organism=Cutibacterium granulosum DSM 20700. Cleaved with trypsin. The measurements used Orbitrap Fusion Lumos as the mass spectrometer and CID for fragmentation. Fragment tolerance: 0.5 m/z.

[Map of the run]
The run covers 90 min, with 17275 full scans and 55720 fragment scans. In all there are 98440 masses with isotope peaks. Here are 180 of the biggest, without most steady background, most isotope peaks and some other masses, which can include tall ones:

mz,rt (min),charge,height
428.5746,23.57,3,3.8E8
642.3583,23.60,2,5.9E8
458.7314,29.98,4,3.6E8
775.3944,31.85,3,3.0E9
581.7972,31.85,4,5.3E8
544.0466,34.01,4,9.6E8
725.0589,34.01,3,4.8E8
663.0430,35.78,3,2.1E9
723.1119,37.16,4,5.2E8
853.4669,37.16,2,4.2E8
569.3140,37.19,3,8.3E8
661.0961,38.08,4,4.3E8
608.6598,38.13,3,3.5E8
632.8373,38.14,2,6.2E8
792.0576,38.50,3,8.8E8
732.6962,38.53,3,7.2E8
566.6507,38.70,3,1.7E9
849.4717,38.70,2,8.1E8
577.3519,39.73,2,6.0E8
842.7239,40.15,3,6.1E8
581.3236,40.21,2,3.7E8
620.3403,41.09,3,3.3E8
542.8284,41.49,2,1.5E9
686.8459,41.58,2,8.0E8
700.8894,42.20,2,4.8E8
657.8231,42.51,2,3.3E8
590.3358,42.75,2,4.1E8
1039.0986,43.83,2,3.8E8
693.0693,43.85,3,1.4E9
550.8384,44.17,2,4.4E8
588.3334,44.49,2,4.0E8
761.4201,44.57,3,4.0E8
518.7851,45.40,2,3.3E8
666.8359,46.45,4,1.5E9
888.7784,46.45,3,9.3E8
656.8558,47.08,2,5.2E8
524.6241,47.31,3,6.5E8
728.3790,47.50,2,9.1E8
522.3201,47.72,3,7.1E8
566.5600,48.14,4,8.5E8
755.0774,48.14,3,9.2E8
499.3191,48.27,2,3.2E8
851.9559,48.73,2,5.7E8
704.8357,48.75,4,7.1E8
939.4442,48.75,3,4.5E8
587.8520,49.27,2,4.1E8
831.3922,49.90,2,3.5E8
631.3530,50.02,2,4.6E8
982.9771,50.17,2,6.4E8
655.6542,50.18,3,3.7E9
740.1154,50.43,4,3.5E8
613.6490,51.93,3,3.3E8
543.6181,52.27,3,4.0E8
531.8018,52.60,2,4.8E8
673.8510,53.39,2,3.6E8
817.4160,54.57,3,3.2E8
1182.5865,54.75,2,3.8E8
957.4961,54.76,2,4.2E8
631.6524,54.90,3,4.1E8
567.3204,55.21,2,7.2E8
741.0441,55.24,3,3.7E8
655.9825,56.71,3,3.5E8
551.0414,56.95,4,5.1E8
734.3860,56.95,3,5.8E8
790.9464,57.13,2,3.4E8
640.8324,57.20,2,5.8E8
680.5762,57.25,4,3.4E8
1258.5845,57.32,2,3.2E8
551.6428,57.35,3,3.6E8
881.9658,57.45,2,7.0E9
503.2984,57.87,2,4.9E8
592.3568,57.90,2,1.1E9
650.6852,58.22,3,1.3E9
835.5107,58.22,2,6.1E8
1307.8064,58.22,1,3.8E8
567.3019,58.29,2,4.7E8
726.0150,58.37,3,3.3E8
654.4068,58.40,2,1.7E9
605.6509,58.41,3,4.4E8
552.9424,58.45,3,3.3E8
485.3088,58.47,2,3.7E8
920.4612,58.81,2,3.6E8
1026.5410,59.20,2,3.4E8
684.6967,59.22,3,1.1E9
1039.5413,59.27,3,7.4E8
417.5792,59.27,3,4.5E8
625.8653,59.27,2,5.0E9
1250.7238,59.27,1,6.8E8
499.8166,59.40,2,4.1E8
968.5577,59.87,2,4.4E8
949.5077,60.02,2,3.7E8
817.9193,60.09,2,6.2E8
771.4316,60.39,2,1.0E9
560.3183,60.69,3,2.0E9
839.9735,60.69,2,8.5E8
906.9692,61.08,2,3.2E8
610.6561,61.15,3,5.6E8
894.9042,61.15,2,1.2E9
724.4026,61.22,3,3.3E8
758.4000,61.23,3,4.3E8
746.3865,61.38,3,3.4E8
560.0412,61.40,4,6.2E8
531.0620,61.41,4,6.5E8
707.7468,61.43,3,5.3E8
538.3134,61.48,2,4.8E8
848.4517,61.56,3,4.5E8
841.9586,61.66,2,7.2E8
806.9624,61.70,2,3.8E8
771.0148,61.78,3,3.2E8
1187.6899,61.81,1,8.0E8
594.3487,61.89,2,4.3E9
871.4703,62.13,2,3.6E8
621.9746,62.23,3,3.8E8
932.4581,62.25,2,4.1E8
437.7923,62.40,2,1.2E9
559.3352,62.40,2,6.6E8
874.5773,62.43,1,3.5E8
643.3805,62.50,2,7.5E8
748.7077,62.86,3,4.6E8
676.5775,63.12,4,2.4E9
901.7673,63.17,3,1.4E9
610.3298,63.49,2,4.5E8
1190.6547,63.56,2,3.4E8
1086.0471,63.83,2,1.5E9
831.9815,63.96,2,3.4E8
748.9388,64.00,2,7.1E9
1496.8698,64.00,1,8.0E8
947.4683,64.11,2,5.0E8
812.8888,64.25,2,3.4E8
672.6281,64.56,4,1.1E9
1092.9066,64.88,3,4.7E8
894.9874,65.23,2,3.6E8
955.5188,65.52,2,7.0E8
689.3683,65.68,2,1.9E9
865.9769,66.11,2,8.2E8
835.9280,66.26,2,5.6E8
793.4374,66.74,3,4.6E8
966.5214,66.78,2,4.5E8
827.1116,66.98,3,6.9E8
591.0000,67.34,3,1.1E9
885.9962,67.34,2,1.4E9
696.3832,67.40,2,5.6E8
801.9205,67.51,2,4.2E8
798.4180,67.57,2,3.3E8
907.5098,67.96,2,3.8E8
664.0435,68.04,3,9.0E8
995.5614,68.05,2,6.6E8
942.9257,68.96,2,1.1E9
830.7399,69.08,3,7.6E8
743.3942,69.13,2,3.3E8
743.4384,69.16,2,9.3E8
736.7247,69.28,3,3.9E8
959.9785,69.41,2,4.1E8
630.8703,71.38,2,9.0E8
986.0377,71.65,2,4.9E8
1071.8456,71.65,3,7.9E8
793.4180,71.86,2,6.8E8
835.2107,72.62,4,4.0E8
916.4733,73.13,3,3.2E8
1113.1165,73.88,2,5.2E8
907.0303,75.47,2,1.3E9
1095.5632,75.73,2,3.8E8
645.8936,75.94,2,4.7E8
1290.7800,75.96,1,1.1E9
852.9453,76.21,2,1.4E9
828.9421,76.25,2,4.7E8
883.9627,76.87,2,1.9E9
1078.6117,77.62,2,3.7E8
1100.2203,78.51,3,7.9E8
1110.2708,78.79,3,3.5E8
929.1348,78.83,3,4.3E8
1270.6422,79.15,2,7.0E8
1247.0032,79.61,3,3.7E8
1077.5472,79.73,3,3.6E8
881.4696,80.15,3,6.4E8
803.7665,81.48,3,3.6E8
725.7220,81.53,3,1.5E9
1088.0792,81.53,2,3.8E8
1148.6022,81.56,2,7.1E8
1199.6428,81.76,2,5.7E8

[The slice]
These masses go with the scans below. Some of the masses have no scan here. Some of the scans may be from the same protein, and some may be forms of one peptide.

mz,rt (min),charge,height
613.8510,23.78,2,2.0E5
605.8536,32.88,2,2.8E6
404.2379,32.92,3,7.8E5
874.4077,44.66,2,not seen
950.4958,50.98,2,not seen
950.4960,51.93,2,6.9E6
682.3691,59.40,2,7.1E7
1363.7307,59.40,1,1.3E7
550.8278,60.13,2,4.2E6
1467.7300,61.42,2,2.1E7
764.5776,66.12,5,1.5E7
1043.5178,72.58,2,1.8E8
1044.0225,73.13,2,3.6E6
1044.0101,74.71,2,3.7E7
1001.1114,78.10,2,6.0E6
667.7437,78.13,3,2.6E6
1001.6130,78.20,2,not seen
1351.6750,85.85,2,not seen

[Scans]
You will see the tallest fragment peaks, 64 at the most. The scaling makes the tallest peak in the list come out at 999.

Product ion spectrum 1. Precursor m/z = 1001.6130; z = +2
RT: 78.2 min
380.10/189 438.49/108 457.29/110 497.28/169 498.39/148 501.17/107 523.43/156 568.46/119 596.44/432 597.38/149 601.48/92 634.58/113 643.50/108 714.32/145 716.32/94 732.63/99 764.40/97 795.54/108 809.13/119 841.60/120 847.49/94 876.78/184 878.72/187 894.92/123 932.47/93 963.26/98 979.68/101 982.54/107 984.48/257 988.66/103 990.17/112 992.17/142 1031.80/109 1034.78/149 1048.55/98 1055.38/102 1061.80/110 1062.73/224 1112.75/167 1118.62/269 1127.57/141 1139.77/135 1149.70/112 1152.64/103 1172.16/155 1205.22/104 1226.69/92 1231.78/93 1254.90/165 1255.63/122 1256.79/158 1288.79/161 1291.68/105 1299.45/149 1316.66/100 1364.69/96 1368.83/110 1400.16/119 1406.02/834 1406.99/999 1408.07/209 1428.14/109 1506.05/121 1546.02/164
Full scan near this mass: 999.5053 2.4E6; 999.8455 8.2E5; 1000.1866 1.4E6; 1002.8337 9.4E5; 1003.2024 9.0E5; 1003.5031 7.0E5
Peptide: VLGGGLVPGVVILLAGEPGVGK picked at isotope +1, 70%
Source protein: DNA repair protein RadA (radA, U1GF57), if the peptide is right
Annotated peaks: 457.29 (y5), 497.28 (b6), 596.44 (b7), 597.38 (b7 isotope), 643.50 (y7), 714.32 (y8), 992.17 (p-H2O++), 1061.80 (b12), 1152.64 (y12), 1406.02 (y15)

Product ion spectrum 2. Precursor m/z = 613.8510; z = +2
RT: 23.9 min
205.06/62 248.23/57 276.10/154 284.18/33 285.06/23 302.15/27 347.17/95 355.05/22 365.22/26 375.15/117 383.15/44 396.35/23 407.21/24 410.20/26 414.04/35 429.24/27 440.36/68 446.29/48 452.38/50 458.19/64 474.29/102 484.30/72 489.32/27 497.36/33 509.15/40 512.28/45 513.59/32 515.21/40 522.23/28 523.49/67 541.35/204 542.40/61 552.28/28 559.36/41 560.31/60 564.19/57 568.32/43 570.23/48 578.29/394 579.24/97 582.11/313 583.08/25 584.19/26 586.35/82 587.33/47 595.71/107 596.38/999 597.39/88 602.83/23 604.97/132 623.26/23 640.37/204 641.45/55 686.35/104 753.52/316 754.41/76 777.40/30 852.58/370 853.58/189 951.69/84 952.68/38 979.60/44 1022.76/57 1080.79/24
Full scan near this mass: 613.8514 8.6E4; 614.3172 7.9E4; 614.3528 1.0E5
Peptide: GM[Oxidation]AVVIVGHVTK, 99%
Source protein: DNA repair protein RadA (radA, U1GF57)
Annotated peaks: 205.06 (b2), 276.10 (b3), 347.17 (y3 or a4), 375.15 (b4), 446.29 (a5), 474.29 (b5), 484.30 (y4), 541.35 (y5), 542.40 (y5 isotope), 559.36 (a6), 587.33 (b6), 604.97 (p-H2O++), 623.26 (y6-NH3), 640.37 (y6), 641.45 (y6 isotope), 686.35 (b7), 753.52 (y7), 754.41 (y7 isotope), 852.58 (y8), 853.58 (y8 isotope), 951.69 (y9), 952.68 (y9 isotope), 979.60 (b10), 1022.76 (y10)

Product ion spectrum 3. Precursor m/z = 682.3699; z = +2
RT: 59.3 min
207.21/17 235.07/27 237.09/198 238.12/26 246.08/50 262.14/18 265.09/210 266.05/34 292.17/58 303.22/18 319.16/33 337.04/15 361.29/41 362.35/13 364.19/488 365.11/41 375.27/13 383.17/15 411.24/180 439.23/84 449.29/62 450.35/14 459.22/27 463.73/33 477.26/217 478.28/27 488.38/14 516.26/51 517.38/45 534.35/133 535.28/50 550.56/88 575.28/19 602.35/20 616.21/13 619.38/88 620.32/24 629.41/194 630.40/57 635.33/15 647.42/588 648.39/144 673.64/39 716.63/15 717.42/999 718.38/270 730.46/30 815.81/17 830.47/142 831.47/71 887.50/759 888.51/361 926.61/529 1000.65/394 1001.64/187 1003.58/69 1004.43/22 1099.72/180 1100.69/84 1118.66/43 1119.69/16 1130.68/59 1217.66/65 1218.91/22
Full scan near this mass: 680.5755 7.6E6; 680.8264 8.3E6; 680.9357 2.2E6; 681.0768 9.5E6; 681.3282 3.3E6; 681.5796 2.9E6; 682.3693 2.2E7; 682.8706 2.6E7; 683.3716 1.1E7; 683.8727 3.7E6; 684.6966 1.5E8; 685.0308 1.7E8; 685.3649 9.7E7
Peptide: TYVIGLPC[Carbamidomethyl]VDVK, 99%
Source protein: Ferredoxin (H641_07597, U1GBT8)
Annotated peaks: 237.09 (a2), 246.08 (y2), 265.09 (b2), 361.29 (y3), 362.35 (y3 isotope), 364.19 (b3), 365.11 (b3 isotope), 449.29 (a4), 459.22 (b4-H2O), 477.26 (b4), 478.28 (b4 isotope), 516.26 (b5-H2O), 534.35 (b5), 535.28 (b5 isotope), 550.56 (y10++), 602.35 (y5-H2O), 619.38 (a6), 620.32 (y5), 629.41 (b6-H2O), 647.42 (b6), 648.39 (b6 isotope), 673.64 (p-H2O++), 717.42 (y6), 718.38 (y6 isotope), 830.47 (y7), 831.47 (y7 isotope), 887.50 (y8), 888.51 (y8 isotope), 1000.65 (y9), 1001.64 (y9 isotope), 1003.58 (b9), 1004.43 (b9 isotope), 1099.72 (y10), 1100.69 (y10 isotope), 1118.66 (b10), 1119.69 (b10 isotope), 1217.66 (b11)

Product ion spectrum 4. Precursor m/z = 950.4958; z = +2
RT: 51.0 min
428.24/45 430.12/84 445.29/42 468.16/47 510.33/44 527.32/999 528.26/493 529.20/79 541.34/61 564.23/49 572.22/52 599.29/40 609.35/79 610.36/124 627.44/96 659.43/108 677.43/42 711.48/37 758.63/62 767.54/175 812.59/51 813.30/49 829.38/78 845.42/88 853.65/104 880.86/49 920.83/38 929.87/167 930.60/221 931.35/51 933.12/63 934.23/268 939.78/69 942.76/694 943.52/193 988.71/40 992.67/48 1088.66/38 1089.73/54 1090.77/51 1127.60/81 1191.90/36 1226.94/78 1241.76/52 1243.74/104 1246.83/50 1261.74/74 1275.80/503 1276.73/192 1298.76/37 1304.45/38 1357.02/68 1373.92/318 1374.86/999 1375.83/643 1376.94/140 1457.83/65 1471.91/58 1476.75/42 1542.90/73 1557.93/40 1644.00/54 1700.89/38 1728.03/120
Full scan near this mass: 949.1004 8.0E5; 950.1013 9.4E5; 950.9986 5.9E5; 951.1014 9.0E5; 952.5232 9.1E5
Peptide: LGPTGTDHPLVTALPPQGE, 90%
Source protein: Ferredoxin (H641_07597, U1GBT8)
Annotated peaks: 430.12 (y4), 527.32 (y5 or b6), 711.48 (y7), 812.59 (y8), 1088.66 (b11), 1241.76 (y12-NH3), 1373.92 (y13 or b14), 1457.83 (y14-NH3)

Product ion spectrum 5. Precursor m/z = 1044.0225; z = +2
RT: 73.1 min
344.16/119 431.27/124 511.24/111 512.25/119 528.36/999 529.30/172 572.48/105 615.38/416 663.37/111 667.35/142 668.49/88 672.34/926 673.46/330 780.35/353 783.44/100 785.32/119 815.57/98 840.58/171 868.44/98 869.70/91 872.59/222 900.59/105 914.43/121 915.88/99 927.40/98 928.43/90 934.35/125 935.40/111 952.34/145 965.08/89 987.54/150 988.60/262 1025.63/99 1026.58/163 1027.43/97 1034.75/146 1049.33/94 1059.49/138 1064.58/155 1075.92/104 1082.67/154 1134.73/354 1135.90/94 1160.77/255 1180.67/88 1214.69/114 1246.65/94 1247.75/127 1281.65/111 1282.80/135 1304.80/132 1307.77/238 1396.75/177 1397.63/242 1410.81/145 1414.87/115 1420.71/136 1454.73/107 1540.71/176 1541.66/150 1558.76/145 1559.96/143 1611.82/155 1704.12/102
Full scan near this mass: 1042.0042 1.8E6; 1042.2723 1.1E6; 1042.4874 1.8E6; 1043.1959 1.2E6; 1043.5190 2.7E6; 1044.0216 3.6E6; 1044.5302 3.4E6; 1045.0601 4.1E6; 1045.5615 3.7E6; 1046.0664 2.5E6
Peptide: FLTINSEFFDSLGSPGGAAR picked at isotope +1, 99%
Source protein: Ferredoxin (H641_07597, U1GBT8)
Annotated peaks: 344.16 (b3-H2O), 431.27 (y5), 511.24 (y6-NH3), 528.36 (y6), 529.30 (y6 isotope), 572.48 (b5-NH3), 615.38 (y7), 672.34 (y8), 673.46 (y8 isotope), 785.32 (y9), 872.59 (y10), 952.34 (b8), 987.54 (y11), 1034.75 (p-H2O++), 1082.67 (b9-NH3), 1134.73 (y12), 1135.90 (y12 isotope), 1214.69 (b10), 1281.65 (y13), 1396.75 (b12-H2O), 1397.63 (b12-NH3), 1410.81 (y14), 1414.87 (b12), 1454.73 (b13-NH3), 1540.71 (b14-H2O), 1541.66 (b14-H2O isotope), 1558.76 (b14), 1611.82 (y16)

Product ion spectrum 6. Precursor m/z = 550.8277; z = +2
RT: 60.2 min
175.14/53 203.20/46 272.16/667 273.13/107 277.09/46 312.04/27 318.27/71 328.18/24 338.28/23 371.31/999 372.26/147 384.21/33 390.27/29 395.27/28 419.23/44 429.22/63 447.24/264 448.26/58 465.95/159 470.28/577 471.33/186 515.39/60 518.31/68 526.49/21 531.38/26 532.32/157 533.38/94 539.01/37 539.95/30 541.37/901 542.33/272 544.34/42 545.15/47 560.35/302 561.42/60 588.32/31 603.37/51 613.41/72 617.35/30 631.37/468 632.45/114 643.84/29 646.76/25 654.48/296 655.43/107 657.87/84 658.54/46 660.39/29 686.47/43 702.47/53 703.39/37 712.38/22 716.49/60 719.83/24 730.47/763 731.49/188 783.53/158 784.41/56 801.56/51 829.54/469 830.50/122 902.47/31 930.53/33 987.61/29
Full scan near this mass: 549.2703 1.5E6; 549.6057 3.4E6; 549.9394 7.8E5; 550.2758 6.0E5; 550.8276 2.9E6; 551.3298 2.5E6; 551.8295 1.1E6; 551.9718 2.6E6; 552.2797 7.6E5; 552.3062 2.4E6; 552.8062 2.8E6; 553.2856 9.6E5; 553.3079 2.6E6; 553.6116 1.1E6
Peptide: LGFELAVVPR, 99%
Source protein: DNA repair protein RadA (radA, U1GF57)
Annotated peaks: 175.14 (y1), 272.16 (y2), 318.27 (b3), 371.31 (y3), 372.26 (y3 isotope), 419.23 (a4), 429.22 (b4-H2O), 447.24 (b4), 448.26 (b4 isotope), 465.95 (y8++), 470.28 (y4), 471.33 (y4 isotope), 532.32 (a5), 541.37 (y5), 560.35 (b5), 561.42 (b5 isotope), 603.37 (a6), 613.41 (b6-H2O), 631.37 (b6), 632.45 (b6 isotope), 654.48 (y6), 655.43 (y6 isotope), 702.47 (a7), 712.38 (b7-H2O), 730.47 (b7), 731.49 (b7 isotope), 783.53 (y7), 784.41 (y7 isotope), 801.56 (a8), 829.54 (b8), 830.50 (b8 isotope), 930.53 (y8), 987.61 (y9)

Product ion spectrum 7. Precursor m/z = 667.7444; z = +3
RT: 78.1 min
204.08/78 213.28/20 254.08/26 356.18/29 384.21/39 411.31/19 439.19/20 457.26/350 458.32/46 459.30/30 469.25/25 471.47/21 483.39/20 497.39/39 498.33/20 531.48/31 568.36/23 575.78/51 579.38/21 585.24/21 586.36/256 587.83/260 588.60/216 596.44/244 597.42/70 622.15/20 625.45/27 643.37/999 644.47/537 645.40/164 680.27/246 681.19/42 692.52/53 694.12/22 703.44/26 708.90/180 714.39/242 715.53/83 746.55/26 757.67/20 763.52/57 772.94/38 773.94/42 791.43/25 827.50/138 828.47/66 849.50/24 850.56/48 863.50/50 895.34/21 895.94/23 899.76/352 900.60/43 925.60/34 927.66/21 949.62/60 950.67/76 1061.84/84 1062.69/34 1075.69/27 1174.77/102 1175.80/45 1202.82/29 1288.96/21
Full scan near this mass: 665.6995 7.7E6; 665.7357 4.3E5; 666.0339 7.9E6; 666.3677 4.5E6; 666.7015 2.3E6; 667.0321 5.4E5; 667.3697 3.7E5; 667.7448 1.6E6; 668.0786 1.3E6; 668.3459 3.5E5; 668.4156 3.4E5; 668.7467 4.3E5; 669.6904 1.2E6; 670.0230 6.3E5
Peptide: VLGGGLVPGVVILLAGEPGVGK, 99%
Source protein: DNA repair protein RadA (radA, U1GF57)
Annotated peaks: 204.08 (y2), 213.28 (b2), 384.21 (b5), 457.26 (y5), 458.32 (y5 isotope), 497.39 (b6), 531.48 (b12++), 586.36 (y6), 587.83 (b13++), 596.44 (b7), 597.42 (b7 isotope), 625.45 (y7-H2O), 643.37 (y7), 680.27 (b15++), 703.44 (y15++), 708.90 (b16++), 714.39 (y8), 715.53 (y8 isotope), 827.50 (y9), 828.47 (y9 isotope), 849.50 (b10), 899.76 (b20++), 1061.84 (b12), 1062.69 (b12 isotope), 1174.77 (b13), 1175.80 (b13 isotope)

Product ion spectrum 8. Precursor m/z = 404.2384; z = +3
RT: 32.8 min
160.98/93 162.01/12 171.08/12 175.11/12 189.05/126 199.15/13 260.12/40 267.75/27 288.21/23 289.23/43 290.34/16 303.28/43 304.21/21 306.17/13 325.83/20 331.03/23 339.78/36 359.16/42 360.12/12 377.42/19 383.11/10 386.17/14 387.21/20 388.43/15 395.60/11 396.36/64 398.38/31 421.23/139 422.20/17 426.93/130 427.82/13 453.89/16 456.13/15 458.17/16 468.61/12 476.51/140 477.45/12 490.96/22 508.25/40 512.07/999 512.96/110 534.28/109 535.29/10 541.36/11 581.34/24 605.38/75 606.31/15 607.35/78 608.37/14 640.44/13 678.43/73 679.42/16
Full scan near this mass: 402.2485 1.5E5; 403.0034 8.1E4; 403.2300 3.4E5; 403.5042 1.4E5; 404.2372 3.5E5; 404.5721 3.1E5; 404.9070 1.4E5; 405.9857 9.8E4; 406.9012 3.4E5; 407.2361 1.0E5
Compared with scan 2, this peptide measures about 15.99 Da lighter. Shifted by that mass: scan 2's b2 to 189.05, b3 to 260.12, b4 to 359.16.
Peptide: GMAVVIVGHVTK, 99%
Source protein: DNA repair protein RadA (radA, U1GF57)
Annotated peaks: 160.98 (a2), 189.05 (b2), 260.12 (b3), 359.16 (b4), 360.12 (b4 isotope), 398.38 (p-H2O+++), 426.93 (y8++), 476.51 (y9++), 512.07 (y10++)

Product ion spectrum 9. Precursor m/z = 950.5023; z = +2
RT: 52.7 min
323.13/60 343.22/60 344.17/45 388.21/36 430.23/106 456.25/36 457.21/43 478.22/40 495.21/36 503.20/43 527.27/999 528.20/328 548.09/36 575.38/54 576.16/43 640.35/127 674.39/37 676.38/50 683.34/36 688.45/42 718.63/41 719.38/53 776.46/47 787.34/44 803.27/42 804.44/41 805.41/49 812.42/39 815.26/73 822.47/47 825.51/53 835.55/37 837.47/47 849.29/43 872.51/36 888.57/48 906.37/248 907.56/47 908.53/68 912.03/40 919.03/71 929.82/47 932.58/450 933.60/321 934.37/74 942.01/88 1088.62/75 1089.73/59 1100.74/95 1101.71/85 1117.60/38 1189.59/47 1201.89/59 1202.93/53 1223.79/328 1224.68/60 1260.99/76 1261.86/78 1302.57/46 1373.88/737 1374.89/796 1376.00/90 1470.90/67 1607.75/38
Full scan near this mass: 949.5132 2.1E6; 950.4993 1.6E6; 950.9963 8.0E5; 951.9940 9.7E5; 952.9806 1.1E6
Same precursor as scan 4, but 2 min later. Shared peaks include scan 4's b11, y4 and y8.
Peptide: LGPTGTDHPLVTALPPQGE, 70%
Source protein: Ferredoxin (H641_07597, U1GBT8), if the peptide is right
Annotated peaks: 430.23 (y4), 527.27 (y5 or b6), 640.35 (y6), 812.42 (y8), 1088.62 (b11), 1089.73 (b11 isotope), 1189.59 (b12), 1373.88 (y13 or b14), 1470.90 (b15)

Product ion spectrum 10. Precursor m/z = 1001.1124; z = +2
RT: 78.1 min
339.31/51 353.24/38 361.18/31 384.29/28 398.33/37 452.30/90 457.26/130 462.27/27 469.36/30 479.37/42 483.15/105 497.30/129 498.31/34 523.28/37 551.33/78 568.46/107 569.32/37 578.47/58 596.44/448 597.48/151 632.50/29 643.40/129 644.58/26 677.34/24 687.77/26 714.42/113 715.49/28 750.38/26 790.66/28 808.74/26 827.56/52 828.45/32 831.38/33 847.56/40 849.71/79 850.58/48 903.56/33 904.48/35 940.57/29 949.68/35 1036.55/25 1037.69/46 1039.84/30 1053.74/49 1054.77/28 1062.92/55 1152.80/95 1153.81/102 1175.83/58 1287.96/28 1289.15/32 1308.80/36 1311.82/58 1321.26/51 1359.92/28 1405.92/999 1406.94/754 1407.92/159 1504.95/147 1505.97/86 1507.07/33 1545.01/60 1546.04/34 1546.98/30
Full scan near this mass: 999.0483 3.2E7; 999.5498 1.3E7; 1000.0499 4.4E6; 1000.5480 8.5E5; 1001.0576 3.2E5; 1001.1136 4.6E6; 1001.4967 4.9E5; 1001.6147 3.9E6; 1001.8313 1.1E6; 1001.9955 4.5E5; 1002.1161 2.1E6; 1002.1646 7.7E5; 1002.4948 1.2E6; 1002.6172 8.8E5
The same neutral mass as scan 7, at another charge and at about the same time. The peaks in common include scan 7's b5, b6, b7, b10, y5, y7, y8 and y9.
Peptide: VLGGGLVPGVVILLAGEPGVGK, 99%
Source protein: DNA repair protein RadA (radA, U1GF57)
Annotated peaks: 384.29 (b5), 457.26 (y5), 469.36 (a6), 479.37 (b6-H2O), 497.30 (b6), 498.31 (b6 isotope), 568.46 (a7), 578.47 (b7-H2O), 596.44 (b7), 597.48 (b7 isotope), 643.40 (y7), 644.58 (y7 isotope), 714.42 (y8), 715.49 (y8 isotope), 750.38 (b9), 827.56 (y9), 828.45 (y9 isotope), 849.71 (b10), 850.58 (b10 isotope), 940.57 (y10), 1053.74 (y11), 1054.77 (y11 isotope), 1152.80 (y12), 1287.96 (b14), 1308.80 (y14), 1405.92 (y15), 1406.94 (y15 isotope), 1504.95 (y16), 1505.97 (y16 isotope), 1545.01 (b17), 1546.04 (b17 isotope)

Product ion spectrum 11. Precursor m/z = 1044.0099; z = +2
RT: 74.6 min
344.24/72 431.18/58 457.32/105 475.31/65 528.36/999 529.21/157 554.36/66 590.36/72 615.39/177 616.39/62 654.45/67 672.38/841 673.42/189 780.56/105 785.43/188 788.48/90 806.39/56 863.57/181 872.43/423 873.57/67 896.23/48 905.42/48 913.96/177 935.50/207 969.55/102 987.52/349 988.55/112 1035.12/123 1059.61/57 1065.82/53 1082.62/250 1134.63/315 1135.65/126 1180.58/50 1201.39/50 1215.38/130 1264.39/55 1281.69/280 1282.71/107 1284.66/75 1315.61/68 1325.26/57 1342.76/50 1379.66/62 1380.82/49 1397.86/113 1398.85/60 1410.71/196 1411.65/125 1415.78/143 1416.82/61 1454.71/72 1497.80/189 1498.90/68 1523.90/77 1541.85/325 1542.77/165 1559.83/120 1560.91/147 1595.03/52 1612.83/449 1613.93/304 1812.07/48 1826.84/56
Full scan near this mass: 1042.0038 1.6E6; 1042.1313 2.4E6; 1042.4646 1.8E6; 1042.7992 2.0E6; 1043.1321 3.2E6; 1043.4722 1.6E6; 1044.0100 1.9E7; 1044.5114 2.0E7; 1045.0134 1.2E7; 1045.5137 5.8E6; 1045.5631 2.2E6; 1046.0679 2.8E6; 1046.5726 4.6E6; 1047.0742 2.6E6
Peptide: FLTIN[Deamidated]SEFFDSLGSPGGAAR, 99%
Source protein: Ferredoxin (H641_07597, U1GBT8)
Annotated peaks: 344.24 (b3-H2O), 431.18 (y5), 457.32 (b4-H2O), 475.31 (b4), 528.36 (y6), 529.21 (y6 isotope), 590.36 (b5), 615.39 (y7), 616.39 (y7 isotope), 654.45 (y8-H2O), 672.38 (y8), 673.42 (y8 isotope), 785.43 (y9), 788.48 (b7-H2O), 806.39 (b7), 863.57 (y17++), 872.43 (y10), 873.57 (y10 isotope), 913.96 (y18++), 935.50 (b8-H2O), 969.55 (y11-H2O), 987.52 (y11), 988.55 (y11 isotope), 1035.12 (p-H2O++), 1082.62 (b9-H2O), 1134.63 (y12), 1135.65 (y12 isotope), 1281.69 (y13), 1282.71 (y13 isotope), 1284.66 (b11-H2O), 1397.86 (b12-H2O), 1410.71 (y14), 1411.65 (y14 isotope), 1415.78 (b12), 1416.82 (b12 isotope), 1454.71 (b13-H2O), 1497.80 (y15), 1498.90 (y15 isotope), 1541.85 (b14-H2O), 1559.83 (b14), 1612.83 (y16), 1613.93 (y16 isotope), 1826.84 (y18)

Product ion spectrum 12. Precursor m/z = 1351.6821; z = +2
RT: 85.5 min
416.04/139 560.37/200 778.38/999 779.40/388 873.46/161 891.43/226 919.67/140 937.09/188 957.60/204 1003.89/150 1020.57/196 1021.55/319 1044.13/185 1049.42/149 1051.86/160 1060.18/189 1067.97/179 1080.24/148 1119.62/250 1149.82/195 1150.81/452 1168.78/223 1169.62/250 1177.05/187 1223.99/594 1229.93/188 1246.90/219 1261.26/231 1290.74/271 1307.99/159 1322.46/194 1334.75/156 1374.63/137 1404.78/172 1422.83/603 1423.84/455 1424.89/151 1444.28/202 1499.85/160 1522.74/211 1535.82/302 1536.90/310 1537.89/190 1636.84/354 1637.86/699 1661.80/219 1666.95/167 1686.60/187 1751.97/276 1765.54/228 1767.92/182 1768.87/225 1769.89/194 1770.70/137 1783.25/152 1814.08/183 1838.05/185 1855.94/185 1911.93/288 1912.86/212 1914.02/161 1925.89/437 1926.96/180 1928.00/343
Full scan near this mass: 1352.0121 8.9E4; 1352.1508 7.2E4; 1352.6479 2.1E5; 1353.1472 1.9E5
Peptide: not identified

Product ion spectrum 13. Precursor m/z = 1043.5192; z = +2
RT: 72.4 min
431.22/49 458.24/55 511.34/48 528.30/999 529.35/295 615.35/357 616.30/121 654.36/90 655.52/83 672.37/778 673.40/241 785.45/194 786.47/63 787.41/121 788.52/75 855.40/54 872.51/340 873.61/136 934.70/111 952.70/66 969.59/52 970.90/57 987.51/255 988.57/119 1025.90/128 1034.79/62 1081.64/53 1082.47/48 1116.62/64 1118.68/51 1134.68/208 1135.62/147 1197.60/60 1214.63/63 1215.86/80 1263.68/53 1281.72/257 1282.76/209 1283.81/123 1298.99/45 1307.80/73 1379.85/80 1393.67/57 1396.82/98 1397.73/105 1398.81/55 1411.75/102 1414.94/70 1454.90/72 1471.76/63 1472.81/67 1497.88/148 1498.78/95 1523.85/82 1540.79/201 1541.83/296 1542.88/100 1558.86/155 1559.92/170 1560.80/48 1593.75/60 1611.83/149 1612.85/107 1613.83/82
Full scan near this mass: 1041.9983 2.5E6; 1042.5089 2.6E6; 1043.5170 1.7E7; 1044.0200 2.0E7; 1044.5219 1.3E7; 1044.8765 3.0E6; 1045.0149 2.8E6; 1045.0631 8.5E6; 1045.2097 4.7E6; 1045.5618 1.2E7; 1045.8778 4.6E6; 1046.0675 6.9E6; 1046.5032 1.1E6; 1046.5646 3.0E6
Compared with scan 11, the neutral mass is about 0.98 Da lighter. Shared peaks include that scan's y7, y8, y9, y10, y11, y12, y13 and y15.
Peptide: FLTINSEFFDSLGSPGGAAR, 99%
Source protein: Ferredoxin (H641_07597, U1GBT8)
Annotated peaks: 431.22 (y5), 511.34 (y6-NH3), 528.30 (y6), 529.35 (y6 isotope), 615.35 (y7), 616.30 (y7 isotope), 654.36 (y8-H2O), 672.37 (y8), 673.40 (y8 isotope), 785.45 (y9), 786.47 (y9 isotope), 787.41 (b7-H2O), 855.40 (y10-NH3), 872.51 (y10), 873.61 (y10 isotope), 952.70 (b8), 969.59 (y11-H2O), 987.51 (y11), 988.57 (y11 isotope), 1034.79 (p-H2O++), 1081.64 (b9-H2O), 1116.62 (y12-H2O), 1134.68 (y12), 1135.62 (y12 isotope), 1197.60 (b10-NH3), 1214.63 (b10), 1263.68 (y13-H2O), 1281.72 (y13), 1282.76 (y13 isotope), 1393.67 (y14-NH3), 1396.82 (b12-H2O), 1397.73 (b12-NH3), 1398.81 (b12-NH3 isotope), 1471.76 (b13), 1472.81 (b13 isotope), 1497.88 (y15), 1498.78 (y15 isotope), 1540.79 (b14-H2O), 1541.83 (b14-NH3), 1542.88 (b14-NH3 isotope), 1558.86 (b14), 1559.92 (b14 isotope), 1593.75 (y16-H2O), 1611.83 (y16), 1612.85 (y16 isotope)

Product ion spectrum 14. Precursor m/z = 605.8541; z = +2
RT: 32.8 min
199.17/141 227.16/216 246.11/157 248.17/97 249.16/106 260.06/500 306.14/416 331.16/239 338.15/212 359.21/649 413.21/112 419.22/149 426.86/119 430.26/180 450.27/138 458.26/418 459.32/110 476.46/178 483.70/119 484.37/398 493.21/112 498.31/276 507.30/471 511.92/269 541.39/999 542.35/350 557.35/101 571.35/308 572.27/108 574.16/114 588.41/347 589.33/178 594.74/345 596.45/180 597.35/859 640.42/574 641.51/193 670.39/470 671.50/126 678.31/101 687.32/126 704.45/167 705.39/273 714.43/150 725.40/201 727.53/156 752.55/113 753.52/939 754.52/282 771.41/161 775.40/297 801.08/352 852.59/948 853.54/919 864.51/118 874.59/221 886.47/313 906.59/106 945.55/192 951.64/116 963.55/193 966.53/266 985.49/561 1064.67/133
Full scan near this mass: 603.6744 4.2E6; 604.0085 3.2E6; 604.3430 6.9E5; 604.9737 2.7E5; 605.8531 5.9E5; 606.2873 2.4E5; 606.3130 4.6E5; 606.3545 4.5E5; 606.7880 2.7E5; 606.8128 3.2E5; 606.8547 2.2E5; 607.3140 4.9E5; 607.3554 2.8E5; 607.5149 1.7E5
The same neutral mass as scan 8, at another charge and at about the same time. Recurring here: that scan's b3, b4, y8++, y9++ and y10++.
Peptide: GMAVVIVGHVTK, 99%
Source protein: DNA repair protein RadA (radA, U1GF57)
Annotated peaks: 248.17 (y2), 260.06 (b3), 331.16 (a4), 359.21 (b4), 426.86 (y8++), 430.26 (a5), 458.26 (b5), 459.32 (b5 isotope), 476.46 (y9++), 484.37 (y4), 511.92 (y10++), 541.39 (y5), 542.35 (y5 isotope), 571.35 (b6), 572.27 (b6 isotope), 640.42 (y6), 641.51 (y6 isotope), 670.39 (b7), 671.50 (b7 isotope), 727.53 (b8), 753.52 (y7), 754.52 (y7 isotope), 852.59 (y8), 864.51 (b9), 945.55 (b10-H2O), 951.64 (y9), 963.55 (b10), 1064.67 (b11)

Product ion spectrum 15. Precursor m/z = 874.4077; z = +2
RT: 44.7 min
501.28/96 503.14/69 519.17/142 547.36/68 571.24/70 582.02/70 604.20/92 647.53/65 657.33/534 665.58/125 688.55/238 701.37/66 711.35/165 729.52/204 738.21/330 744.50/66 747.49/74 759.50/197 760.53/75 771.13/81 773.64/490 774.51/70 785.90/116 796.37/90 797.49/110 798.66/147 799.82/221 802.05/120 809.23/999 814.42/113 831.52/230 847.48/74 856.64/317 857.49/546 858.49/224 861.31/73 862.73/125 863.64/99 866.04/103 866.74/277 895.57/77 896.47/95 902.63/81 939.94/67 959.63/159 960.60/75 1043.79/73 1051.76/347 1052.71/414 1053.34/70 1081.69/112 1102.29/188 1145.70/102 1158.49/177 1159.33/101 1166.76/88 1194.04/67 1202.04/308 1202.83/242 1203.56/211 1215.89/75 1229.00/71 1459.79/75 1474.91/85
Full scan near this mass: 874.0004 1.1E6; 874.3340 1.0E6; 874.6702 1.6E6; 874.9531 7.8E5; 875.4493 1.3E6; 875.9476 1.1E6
Peptide: no peptide assigned

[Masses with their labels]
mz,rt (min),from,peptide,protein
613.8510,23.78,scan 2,GM[Oxidation]AVVIVGHVTK,radA
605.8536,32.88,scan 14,GMAVVIVGHVTK,radA
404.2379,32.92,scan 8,GMAVVIVGHVTK,radA
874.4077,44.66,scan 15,no label,-
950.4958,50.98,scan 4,LGPTGTDHPLVTALPPQGE,Ferredoxin (U1GBT8)
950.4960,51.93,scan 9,LGPTGTDHPLVTALPPQGE (uncertain),"Ferredoxin (U1GBT8), if the peptide is right"
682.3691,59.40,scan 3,TYVIGLPC[Carbamidomethyl]VDVK,Ferredoxin (U1GBT8)
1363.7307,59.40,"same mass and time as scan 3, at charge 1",TYVIGLPC[Carbamidomethyl]VDVK,Ferredoxin (U1GBT8)
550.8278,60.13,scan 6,LGFELAVVPR,radA
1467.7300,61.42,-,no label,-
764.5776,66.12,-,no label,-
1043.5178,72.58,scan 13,FLTINSEFFDSLGSPGGAAR,Ferredoxin (U1GBT8)
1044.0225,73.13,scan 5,FLTINSEFFDSLGSPGGAAR picked at isotope +1,Ferredoxin (U1GBT8)
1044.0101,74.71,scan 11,FLTIN[Deamidated]SEFFDSLGSPGGAAR,Ferredoxin (U1GBT8)
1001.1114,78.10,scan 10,VLGGGLVPGVVILLAGEPGVGK,radA
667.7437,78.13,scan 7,VLGGGLVPGVVILLAGEPGVGK,radA
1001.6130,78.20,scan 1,VLGGGLVPGVVILLAGEPGVGK picked at isotope +1 (uncertain),"radA, if the peptide is right"
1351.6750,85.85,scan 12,no label,-

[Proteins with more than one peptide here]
- Scans 2, 6, 7, 8, 10 and 14: 3 peptides of DNA repair protein RadA (radA, U1GF57). These scans cover residues 78-99, 204-215 and 415-424 of its 463 residues. Scan 1 may belong here too.
- Scans 3, 4, 5, 11 and 13: 3 peptides of Ferredoxin (H641_07597, U1GBT8). These scans cover residues 2-13 and 68-106 of its 106 residues. Scan 9 may belong here too.